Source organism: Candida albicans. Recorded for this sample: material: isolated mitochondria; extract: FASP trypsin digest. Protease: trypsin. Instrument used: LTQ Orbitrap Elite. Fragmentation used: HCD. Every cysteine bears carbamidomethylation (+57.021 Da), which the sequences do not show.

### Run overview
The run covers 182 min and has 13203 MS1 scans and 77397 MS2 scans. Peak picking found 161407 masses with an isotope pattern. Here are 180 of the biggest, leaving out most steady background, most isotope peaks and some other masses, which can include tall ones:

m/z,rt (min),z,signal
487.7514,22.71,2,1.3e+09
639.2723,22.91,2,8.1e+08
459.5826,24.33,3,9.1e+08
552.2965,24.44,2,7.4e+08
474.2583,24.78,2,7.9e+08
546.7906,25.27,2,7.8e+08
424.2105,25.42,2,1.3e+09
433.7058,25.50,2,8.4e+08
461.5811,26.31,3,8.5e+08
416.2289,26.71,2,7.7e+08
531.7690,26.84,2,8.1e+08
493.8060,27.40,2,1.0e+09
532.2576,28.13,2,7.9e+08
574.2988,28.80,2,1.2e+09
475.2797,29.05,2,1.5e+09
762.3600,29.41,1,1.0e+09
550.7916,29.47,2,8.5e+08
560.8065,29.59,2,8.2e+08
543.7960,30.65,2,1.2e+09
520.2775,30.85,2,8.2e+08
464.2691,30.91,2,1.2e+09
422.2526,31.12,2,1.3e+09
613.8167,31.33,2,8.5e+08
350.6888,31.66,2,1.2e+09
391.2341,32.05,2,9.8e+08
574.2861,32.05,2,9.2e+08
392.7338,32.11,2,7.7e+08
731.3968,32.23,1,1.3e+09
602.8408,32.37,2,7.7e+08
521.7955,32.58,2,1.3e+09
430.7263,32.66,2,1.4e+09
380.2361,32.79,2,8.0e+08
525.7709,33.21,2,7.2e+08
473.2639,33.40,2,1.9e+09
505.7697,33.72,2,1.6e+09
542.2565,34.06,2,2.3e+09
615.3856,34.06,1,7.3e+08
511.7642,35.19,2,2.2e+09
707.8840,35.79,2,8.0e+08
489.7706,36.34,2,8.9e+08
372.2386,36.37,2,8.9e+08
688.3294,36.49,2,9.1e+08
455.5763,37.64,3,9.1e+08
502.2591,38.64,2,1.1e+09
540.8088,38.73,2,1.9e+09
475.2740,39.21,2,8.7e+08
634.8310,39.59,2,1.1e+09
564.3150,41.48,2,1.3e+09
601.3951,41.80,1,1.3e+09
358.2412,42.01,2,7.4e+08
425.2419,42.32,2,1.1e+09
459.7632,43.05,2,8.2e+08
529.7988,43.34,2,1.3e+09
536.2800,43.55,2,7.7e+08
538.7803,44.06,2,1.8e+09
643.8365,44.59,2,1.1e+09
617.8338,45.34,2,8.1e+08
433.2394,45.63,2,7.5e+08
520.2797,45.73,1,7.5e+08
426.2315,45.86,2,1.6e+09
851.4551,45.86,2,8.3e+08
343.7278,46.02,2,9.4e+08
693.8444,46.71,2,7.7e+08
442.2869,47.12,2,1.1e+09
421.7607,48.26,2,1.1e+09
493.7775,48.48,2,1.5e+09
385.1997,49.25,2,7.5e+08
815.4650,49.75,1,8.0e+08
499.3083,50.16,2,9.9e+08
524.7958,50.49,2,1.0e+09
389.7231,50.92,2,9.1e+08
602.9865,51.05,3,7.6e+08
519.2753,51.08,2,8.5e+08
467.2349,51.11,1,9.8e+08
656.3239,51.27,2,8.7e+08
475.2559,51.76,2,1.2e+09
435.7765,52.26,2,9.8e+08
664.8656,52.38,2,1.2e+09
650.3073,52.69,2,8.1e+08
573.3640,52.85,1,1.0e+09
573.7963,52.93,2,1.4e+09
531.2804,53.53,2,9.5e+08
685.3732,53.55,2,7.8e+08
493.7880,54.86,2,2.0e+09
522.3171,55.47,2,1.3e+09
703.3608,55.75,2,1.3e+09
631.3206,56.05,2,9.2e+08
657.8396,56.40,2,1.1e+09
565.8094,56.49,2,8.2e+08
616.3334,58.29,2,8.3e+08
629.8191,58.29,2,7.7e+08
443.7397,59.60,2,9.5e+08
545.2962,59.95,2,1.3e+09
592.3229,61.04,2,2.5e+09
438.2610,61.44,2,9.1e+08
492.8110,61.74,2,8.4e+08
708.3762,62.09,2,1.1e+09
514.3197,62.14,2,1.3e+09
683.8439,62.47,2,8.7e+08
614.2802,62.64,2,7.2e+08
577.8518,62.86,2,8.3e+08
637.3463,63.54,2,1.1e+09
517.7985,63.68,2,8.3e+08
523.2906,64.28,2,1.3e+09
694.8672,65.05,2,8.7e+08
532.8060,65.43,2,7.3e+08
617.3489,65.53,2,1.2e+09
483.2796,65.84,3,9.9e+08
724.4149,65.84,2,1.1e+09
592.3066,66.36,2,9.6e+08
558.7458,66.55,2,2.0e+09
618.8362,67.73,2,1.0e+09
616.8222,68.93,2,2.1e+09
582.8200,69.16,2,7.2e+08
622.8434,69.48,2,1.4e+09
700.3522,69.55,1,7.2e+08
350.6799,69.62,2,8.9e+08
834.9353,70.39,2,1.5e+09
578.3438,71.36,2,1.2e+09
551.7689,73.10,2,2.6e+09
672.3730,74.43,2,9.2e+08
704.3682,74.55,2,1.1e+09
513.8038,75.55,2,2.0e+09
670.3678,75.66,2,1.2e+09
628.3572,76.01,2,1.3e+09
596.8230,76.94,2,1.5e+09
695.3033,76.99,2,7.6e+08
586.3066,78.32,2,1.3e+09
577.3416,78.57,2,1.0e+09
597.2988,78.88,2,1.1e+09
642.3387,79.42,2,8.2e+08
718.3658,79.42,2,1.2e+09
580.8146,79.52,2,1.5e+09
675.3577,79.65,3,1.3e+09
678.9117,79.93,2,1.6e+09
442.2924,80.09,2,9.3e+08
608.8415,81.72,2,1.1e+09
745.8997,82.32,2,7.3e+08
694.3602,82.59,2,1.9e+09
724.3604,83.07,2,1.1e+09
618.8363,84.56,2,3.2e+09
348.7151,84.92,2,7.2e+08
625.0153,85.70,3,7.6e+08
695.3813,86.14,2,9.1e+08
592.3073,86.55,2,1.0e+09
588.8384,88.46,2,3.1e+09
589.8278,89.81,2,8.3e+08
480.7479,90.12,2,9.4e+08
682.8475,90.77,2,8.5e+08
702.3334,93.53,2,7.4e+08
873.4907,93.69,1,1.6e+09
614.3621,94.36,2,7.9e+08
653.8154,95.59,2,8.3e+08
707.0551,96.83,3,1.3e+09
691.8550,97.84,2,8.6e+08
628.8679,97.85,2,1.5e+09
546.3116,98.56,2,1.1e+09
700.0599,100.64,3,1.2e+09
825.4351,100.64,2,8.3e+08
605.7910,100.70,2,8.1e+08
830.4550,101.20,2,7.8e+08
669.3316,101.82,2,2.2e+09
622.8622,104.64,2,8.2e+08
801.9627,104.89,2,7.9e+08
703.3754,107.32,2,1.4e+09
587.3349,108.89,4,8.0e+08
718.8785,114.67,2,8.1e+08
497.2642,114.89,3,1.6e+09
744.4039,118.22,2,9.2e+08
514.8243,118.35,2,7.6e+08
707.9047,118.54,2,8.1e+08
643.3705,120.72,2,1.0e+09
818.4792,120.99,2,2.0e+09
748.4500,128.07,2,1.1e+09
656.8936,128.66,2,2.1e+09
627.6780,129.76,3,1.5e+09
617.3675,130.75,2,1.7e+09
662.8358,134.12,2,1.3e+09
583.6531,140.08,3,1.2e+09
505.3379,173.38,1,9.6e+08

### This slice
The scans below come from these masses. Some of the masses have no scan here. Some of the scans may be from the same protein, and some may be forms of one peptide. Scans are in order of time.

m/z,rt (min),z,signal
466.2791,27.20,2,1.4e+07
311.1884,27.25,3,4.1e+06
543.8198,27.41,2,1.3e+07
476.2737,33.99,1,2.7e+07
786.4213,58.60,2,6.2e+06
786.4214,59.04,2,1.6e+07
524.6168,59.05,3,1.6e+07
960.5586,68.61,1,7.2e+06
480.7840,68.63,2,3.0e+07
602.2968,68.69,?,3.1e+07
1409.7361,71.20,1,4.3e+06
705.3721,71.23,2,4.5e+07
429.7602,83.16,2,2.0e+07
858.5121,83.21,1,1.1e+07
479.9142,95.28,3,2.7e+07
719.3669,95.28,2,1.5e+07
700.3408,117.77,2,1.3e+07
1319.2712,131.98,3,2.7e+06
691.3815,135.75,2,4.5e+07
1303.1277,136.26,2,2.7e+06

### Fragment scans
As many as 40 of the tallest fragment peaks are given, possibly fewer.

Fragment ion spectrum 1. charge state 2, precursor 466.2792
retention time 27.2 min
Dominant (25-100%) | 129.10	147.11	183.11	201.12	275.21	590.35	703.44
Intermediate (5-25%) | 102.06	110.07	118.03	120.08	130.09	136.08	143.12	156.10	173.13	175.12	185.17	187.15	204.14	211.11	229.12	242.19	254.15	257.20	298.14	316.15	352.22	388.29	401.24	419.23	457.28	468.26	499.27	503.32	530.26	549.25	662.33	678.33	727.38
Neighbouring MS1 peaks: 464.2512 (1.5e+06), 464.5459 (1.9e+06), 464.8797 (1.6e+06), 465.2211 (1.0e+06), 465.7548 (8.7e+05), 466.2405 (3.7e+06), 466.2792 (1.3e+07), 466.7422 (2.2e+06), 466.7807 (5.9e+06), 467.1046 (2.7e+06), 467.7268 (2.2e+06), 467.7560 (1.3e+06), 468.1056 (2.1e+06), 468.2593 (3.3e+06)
Assigned peaks:
  147.11 y1
  275.21 y2
  388.29 y3
  503.32 y4
  590.35 y5
  703.44 y6
  352.22 y6^2
  229.12 b2
  129.10 y1-18
  130.09 y1-17
  257.20 y2-18
  211.11 b2-18
  102.06 a1
  201.12 a2
  457.28 precursor-18^2
  242.19 internal-IK
  298.14 internal-ISD-18
  316.15 internal-ISD
ID: EVISDIKK (confidence 99%)
From: 3-keto-steroid reductase ERG27 (ERG27, Q5A888)

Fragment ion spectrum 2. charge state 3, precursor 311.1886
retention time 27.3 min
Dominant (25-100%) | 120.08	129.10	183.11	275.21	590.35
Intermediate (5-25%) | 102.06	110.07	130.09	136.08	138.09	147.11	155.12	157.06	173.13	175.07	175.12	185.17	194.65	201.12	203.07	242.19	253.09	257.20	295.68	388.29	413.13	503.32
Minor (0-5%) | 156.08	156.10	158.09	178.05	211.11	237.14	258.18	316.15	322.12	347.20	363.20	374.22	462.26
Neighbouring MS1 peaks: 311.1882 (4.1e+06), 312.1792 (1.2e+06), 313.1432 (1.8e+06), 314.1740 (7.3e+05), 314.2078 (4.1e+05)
The same neutral mass as scan 1, in a different charge state and at about the same time. Shared peaks include scan 1's y1, y2, y3, y4 and y5.
Assigned peaks:
  147.11 y1
  275.21 y2
  388.29 y3
  194.65 y3^2
  503.32 y4
  590.35 y5
  295.68 y5^2
  129.10 y1-18
  130.09 y1-17
  257.20 y2-18
  258.18 y2-17
  211.11 b2-18
  102.06 a1
  201.12 a2
  316.15 internal-ISD
ID: EVISDIKK (confidence 99%)
From: 3-keto-steroid reductase ERG27 (ERG27, Q5A888)

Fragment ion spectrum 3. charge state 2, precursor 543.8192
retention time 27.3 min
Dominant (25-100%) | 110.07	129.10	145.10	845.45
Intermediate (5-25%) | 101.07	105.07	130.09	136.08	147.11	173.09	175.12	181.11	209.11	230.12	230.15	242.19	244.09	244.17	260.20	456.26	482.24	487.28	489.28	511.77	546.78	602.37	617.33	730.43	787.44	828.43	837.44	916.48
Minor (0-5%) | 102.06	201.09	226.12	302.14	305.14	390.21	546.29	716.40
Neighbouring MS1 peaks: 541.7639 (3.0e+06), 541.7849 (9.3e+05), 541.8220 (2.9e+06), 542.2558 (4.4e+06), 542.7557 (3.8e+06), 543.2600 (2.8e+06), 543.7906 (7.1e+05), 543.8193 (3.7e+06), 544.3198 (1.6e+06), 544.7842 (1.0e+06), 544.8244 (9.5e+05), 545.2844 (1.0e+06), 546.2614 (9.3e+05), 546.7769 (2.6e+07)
Assigned peaks:
  175.12 y1
  390.21 y3
  489.28 y4
  602.37 y5
  730.43 y6
  845.45 y7
  487.28 y8^2
  242.19 b2
  828.43 y7-17
  101.07 Imm-Q
ID: LKDQIVNTR (confidence 99%)
From: 3-keto-steroid reductase ERG27 (ERG27, Q5A888)

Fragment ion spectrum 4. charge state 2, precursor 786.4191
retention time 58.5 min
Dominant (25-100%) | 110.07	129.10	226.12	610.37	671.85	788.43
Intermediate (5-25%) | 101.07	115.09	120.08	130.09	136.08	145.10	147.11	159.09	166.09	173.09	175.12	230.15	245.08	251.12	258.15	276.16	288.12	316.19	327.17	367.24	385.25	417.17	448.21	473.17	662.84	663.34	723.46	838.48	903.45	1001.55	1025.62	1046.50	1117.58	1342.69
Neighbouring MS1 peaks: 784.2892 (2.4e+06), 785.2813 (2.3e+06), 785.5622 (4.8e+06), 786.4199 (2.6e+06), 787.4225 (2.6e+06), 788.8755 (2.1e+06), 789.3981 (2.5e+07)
Assigned peaks:
  147.11 y1
  276.16 y2
  448.21 y4
  903.45 y8
  1117.58 y10
  1342.69 y12
  671.85 y12^2
  230.15 b2
  129.10 y1-18
  130.09 y1-17
  258.15 y2-18
  662.84 y12-18^2
  663.34 y12-17^2
  327.17 internal-PQT
  101.07 Imm-Q
ID: TKPQTLENLVGDEK (confidence 90%)
From: Uncharacterized protein (CAALFM_C500160WA, A0A1D8PMU3)

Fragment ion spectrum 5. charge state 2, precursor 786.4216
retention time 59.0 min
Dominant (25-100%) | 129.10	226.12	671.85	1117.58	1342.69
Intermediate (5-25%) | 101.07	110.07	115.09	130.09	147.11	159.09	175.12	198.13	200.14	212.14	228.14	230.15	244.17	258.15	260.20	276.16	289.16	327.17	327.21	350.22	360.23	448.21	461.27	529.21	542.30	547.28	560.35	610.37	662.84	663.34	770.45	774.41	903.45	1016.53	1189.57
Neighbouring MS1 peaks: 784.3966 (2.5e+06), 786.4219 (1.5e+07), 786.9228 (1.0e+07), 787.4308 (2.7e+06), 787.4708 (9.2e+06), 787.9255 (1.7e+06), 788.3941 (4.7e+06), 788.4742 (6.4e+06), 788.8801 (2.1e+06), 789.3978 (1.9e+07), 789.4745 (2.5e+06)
The same precursor as scan 4. The peaks in common include scan 4's b2, y1, y2, y4, y8, y10, y12 and y12^2.
Assigned peaks:
  147.11 y1
  276.16 y2
  448.21 y4
  547.28 y5
  774.41 y7
  903.45 y8
  1016.53 y9
  1117.58 y10
  1342.69 y12
  671.85 y12^2
  230.15 b2
  327.21 b3
  129.10 y1-18
  130.09 y1-17
  258.15 y2-18
  662.84 y12-18^2
  663.34 y12-17^2
  212.14 b2-18
  198.13 internal-PQ-28
  200.14 internal-NL-28
  226.12 internal-PQ
  228.14 internal-NL
  327.17 internal-PQT
  101.07 Imm-Q
ID: TKPQTLENLVGDEK (confidence 99%)
From: Uncharacterized protein (CAALFM_C500160WA, A0A1D8PMU3)

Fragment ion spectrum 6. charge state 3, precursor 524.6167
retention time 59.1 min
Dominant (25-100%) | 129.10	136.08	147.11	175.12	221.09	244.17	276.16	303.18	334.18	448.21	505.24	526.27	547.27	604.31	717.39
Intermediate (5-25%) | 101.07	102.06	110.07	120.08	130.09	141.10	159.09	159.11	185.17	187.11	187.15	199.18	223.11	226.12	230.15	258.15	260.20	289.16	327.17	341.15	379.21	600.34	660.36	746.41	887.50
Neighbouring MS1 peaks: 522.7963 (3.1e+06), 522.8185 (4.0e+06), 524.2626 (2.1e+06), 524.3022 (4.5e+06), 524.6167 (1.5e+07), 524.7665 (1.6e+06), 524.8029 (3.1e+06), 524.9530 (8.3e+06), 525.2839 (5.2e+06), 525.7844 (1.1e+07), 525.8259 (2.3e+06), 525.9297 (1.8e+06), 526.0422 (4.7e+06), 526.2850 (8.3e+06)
The same neutral mass as scan 5, at another charge and at about the same time. Shared peaks include scan 5's b2, y1, y2, y4 and y5.
Assigned peaks:
  147.11 y1
  276.16 y2
  448.21 y4
  547.27 y5
  660.36 y6
  230.15 b2
  129.10 y1-18
  130.09 y1-17
  258.15 y2-18
  101.07 Imm-Q
  102.06 Imm-E
ID: TKPQTLENLVGDEK (confidence 90%)
From: Uncharacterized protein (CAALFM_C500160WA, A0A1D8PMU3)

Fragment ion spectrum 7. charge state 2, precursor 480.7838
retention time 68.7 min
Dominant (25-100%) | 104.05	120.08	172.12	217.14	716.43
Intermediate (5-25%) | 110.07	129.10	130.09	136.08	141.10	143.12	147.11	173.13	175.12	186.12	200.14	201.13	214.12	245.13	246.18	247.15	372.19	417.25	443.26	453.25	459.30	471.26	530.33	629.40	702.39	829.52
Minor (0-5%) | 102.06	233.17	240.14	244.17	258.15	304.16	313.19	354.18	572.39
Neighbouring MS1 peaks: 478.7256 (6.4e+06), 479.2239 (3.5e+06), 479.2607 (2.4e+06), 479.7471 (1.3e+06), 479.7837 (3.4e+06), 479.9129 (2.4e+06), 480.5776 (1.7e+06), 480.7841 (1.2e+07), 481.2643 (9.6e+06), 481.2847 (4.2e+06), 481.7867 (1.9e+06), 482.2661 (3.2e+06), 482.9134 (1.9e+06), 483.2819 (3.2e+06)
Assigned peaks:
  147.11 y1
  246.18 y2
  459.30 y5
  629.40 y7
  716.43 y8
  829.52 y9
  245.13 b2
  129.10 y1-18
  130.09 y1-17
  217.14 a2
  173.13 internal-LS-28
  201.13 internal-LS
  214.12 internal-GGV
  240.14 internal-LSG-18
  258.15 internal-LSG
  313.19 internal-GGVV
  104.05 Imm-M
ID: MLSGLGGVVK (confidence 99%)
From: Metacaspase-1 (MCA1, Q5ANA8)

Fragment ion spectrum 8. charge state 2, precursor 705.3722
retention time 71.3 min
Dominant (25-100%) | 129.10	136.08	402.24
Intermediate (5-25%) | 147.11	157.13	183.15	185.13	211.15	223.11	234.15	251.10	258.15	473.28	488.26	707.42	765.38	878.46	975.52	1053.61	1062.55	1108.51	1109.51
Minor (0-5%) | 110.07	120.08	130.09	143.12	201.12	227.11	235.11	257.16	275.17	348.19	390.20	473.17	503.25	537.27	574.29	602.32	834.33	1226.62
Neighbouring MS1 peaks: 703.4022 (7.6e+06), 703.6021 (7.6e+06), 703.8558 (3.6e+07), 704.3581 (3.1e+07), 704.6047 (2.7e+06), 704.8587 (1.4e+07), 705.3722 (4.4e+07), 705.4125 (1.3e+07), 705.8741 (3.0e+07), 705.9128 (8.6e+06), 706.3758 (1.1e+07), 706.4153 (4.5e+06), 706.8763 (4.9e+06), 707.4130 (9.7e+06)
Assigned peaks:
  147.11 y1
  234.15 y2
  402.24 y4
  473.28 y5
  602.32 y6
  765.38 y7
  878.46 y8
  975.52 y9
  488.26 y9^2
  1062.55 y10
  185.13 b2
  348.19 b3
  129.10 y1-18
  130.09 y1-17
  157.13 a2
  183.15 internal-PL-28
  211.15 internal-PL
  223.11 internal-YS-28
  235.11 internal-AY
  251.10 internal-YS
  503.25 internal-PLYE
  574.29 internal-PLYEA
  136.08 Imm-Y
ID: LAYSPLYEAPASK (confidence 99%)
From: Uncharacterized protein (CAALFM_C500160WA, A0A1D8PMU3)

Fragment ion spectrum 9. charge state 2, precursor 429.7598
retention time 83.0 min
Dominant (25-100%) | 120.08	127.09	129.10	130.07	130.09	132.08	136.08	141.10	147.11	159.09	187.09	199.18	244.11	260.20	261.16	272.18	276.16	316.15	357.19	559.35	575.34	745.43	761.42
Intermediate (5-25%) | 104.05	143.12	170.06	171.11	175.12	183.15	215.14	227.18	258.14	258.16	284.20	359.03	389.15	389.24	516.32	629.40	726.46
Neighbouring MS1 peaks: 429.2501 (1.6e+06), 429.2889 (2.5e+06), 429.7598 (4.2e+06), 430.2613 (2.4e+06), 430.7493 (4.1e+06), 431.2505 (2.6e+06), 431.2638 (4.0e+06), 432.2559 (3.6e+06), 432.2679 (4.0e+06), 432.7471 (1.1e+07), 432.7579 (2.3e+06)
Assigned peaks:
  147.11 y1
  276.16 y2
  389.24 y3
  559.35 y5
  745.43 y6
  357.19 b3
  129.10 y1-18
  130.09 y1-17
  258.14 y2-18
  272.18 a2
  284.20 internal-GLI
  159.09 Imm-W
ID: IWGLIEK (confidence 99%)
From: Uncharacterized protein (CAALFM_C500160WA, A0A1D8PMU3)

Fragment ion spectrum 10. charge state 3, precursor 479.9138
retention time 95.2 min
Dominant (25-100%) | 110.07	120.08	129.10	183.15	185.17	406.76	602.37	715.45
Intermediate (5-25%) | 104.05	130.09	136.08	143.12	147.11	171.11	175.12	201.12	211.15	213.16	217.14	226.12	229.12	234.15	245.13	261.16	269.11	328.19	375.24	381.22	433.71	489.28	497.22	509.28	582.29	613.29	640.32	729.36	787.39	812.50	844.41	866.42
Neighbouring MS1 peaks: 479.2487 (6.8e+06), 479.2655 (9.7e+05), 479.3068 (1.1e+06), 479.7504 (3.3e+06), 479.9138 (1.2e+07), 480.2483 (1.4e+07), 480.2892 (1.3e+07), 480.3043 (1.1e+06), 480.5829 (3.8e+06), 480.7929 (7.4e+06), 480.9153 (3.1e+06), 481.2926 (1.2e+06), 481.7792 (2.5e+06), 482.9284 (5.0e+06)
Assigned peaks:
  147.11 y1
  261.16 y2
  582.29 y5
  729.36 y6
  866.42 y7
  433.71 y7^2
  613.29 y10^2
  213.16 b2
  328.19 b3
  129.10 y1-18
  130.09 y1-17
  185.17 a2
  201.12 internal-DL-28
  229.12 internal-DL
  269.11 internal-MH
  497.22 internal-DLMH
  104.05 Imm-M
  110.07 Imm-H
  120.08 Imm-F
  136.08 Imm-Y
ID: LVDLMHFGTYNK (confidence 99%)
From: 3-keto-steroid reductase ERG27 (ERG27, Q5A888)
Likely co-fragmented peptide: LGFMGAFSK [z=2] - b2 171.11, y2 234.15, y3 381.22, y5 509.28, y6 640.32, y7 787.39, y8 844.41

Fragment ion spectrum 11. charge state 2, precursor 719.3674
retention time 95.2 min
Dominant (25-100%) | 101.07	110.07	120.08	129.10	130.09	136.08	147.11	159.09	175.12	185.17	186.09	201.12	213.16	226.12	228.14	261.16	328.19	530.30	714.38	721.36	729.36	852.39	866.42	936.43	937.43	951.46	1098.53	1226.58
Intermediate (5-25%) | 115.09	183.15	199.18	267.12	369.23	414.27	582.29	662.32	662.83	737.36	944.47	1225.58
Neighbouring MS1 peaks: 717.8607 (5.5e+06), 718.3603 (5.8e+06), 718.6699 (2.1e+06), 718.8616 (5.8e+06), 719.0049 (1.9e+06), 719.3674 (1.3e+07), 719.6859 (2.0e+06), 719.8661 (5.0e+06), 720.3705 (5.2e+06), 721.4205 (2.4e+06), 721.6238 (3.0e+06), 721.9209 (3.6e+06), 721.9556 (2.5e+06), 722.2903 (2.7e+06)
Same neutral mass as scan 10, at another charge and at about the same time. Recurring here: that scan's b2, b3, y1, y2, y5, y6 and y7.
Assigned peaks:
  147.11 y1
  261.16 y2
  582.29 y5
  729.36 y6
  866.42 y7
  1225.58 y10
  662.83 y11^2
  213.16 b2
  328.19 b3
  129.10 y1-18
  130.09 y1-17
  185.17 a2
  110.07 Imm-H
  120.08 Imm-F
  136.08 Imm-Y
ID: LVDLMHFGTYNK (confidence 99%)
From: 3-keto-steroid reductase ERG27 (ERG27, Q5A888)

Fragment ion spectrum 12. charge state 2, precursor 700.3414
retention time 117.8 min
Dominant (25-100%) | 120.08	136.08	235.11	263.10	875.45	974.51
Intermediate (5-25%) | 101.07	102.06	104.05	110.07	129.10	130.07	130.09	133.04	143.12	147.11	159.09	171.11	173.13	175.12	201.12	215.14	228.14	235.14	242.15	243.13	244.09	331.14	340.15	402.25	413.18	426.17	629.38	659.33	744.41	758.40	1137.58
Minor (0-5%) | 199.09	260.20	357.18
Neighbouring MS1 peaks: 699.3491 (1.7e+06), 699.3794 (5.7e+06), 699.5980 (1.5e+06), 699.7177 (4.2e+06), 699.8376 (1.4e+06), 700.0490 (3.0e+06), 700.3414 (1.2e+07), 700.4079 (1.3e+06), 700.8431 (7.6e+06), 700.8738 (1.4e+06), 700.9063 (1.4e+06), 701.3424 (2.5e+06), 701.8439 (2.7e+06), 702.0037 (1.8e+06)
Assigned peaks:
  175.12 y1
  402.25 y4
  629.38 y6
  744.41 y7
  875.45 y8
  974.51 y9
  1137.58 y10
  263.10 b2
  426.17 b3
  235.11 a2
  143.12 internal-IG-28
  171.11 internal-IG
  228.14 internal-NI
  104.05 Imm-M
  120.08 Imm-F
  136.08 Imm-Y
ID: DFYVMDNIGGIR (confidence 99%)
From: Uncharacterized protein (CAALFM_C500160WA, A0A1D8PMU3)

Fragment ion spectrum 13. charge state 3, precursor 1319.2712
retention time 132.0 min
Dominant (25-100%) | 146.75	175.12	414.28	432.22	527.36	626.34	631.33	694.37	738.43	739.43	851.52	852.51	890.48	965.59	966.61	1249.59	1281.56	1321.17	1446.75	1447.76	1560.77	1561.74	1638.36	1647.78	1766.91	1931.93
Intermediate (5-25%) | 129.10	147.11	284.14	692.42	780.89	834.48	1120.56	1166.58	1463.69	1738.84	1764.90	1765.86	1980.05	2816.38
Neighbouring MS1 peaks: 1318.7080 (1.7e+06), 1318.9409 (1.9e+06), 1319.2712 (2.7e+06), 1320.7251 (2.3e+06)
Assigned peaks:
  175.12 y1
  432.22 y3
  694.37 y5
  890.48 y7
  1249.59 y10
  1463.69 y12
  1560.77 y13
  780.89 y13^2
  1647.78 y14
ID: SFTPSDSSVESDEIVSENNPWSPTLEDDPVYVQER picked at isotope +1 (confidence 55%); alternatively anything else (confidence 45%)
From: Uncharacterized protein (CAALFM_C500160WA, A0A1D8PMU3), if the peptide is right

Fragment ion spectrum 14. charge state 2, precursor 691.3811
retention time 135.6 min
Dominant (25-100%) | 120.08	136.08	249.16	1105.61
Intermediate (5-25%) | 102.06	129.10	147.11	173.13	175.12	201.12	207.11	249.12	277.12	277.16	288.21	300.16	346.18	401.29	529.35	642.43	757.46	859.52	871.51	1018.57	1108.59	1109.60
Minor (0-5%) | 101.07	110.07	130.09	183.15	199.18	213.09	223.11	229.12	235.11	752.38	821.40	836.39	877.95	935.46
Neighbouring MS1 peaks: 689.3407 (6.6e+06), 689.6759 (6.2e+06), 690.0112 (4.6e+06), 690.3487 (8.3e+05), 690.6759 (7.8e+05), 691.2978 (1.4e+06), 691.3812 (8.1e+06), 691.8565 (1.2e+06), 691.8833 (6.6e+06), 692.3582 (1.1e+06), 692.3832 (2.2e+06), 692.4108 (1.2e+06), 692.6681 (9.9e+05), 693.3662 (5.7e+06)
Assigned peaks:
  175.12 y1
  288.21 y2
  401.29 y3
  529.35 y4
  642.43 y5
  757.46 y6
  871.51 y7
  1018.57 y8
  1105.61 y9
  277.16 b2
  346.18 b3-18
  836.39 b7-17
  249.16 a2
  173.13 internal-LS-28
  201.12 internal-LS
  207.11 internal-SF-28
  229.12 internal-DL
  235.11 internal-SF
  101.07 Imm-Q
  120.08 Imm-F
  136.08 Imm-Y
ID: YLSFNDLQLLR (confidence 99%)
From: 3-keto-steroid reductase ERG27 (ERG27, Q5A888)

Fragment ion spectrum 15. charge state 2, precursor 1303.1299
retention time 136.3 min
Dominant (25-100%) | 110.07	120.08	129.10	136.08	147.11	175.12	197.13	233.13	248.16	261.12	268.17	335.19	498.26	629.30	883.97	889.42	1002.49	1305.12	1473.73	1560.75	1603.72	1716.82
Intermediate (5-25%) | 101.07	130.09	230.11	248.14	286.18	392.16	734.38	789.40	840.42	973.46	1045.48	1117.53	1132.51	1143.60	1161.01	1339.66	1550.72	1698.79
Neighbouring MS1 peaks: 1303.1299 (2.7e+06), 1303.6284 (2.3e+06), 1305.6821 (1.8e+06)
Assigned peaks:
  147.11 y1
  248.16 y2
  335.19 y3
  498.26 y4
  629.30 y5
  889.42 y7
  1002.49 y8
  1117.53 y9
  1473.73 y13
  1560.75 y14
  286.18 b3
  1045.48 b9
  1132.51 b10
  1716.82 b16
  129.10 y1-18
  130.09 y1-17
  840.42 y15-18^2
  197.13 b2-18
  268.17 b3-18
  233.13 internal-PY-28
  261.12 internal-PY
  392.16 internal-PYM
  110.07 Imm-H
  120.08 Imm-F
  136.08 Imm-Y
ID: LTALFDSCHSGSVLDLPYMYSTK (confidence 99%)
From: Metacaspase-1 (MCA1, Q5ANA8)

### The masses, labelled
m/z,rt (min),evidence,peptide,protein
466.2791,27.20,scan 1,EVISDIKK,ERG27
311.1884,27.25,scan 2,EVISDIKK,ERG27
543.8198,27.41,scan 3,LKDQIVNTR,ERG27
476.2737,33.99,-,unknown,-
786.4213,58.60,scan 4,TKPQTLENLVGDEK,Uncharacterized protein (A0A1D8PMU3)
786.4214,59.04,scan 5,TKPQTLENLVGDEK,Uncharacterized protein (A0A1D8PMU3)
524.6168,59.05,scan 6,TKPQTLENLVGDEK,Uncharacterized protein (A0A1D8PMU3)
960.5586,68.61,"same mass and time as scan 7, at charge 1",MLSGLGGVVK,MCA1
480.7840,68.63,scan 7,MLSGLGGVVK,MCA1
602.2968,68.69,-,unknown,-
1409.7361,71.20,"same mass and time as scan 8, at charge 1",LAYSPLYEAPASK,Uncharacterized protein (A0A1D8PMU3)
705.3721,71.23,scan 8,LAYSPLYEAPASK,Uncharacterized protein (A0A1D8PMU3)
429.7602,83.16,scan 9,IWGLIEK,Uncharacterized protein (A0A1D8PMU3)
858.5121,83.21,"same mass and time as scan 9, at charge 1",IWGLIEK,Uncharacterized protein (A0A1D8PMU3)
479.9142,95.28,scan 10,LVDLMHFGTYNK,ERG27
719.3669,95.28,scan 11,LVDLMHFGTYNK,ERG27
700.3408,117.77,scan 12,DFYVMDNIGGIR,Uncharacterized protein (A0A1D8PMU3)
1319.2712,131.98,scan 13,SFTPSDSSVESDEIVSENNPWSPTLEDDPVYVQER picked at isotope +1 (uncertain),"Uncharacterized protein (A0A1D8PMU3), if the peptide is right"
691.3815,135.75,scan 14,YLSFNDLQLLR,ERG27
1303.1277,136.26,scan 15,LTALFDSCHSGSVLDLPYMYSTK,MCA1

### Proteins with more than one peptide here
- Scans 1, 2, 3, 10, 11 and 14: 4 peptides of 3-keto-steroid reductase ERG27 (ERG27, Q5A888). These scans cover residues 51-58, 190-200, 211-222 and 336-344 of its 346 residues.
- Scans 4, 5, 6, 8, 9 and 12: 4 peptides of Uncharacterized protein (CAALFM_C500160WA, A0A1D8PMU3). These scans cover residues 70-82, 148-161, 212-223 and 227-233 of its 244 residues. Scan 13 may belong here too.
- Scans 7 and 15: 2 peptides of Metacaspase-1 (MCA1, Q5ANA8). These scans cover residues 285-307 and 338-347 of its 448 residues.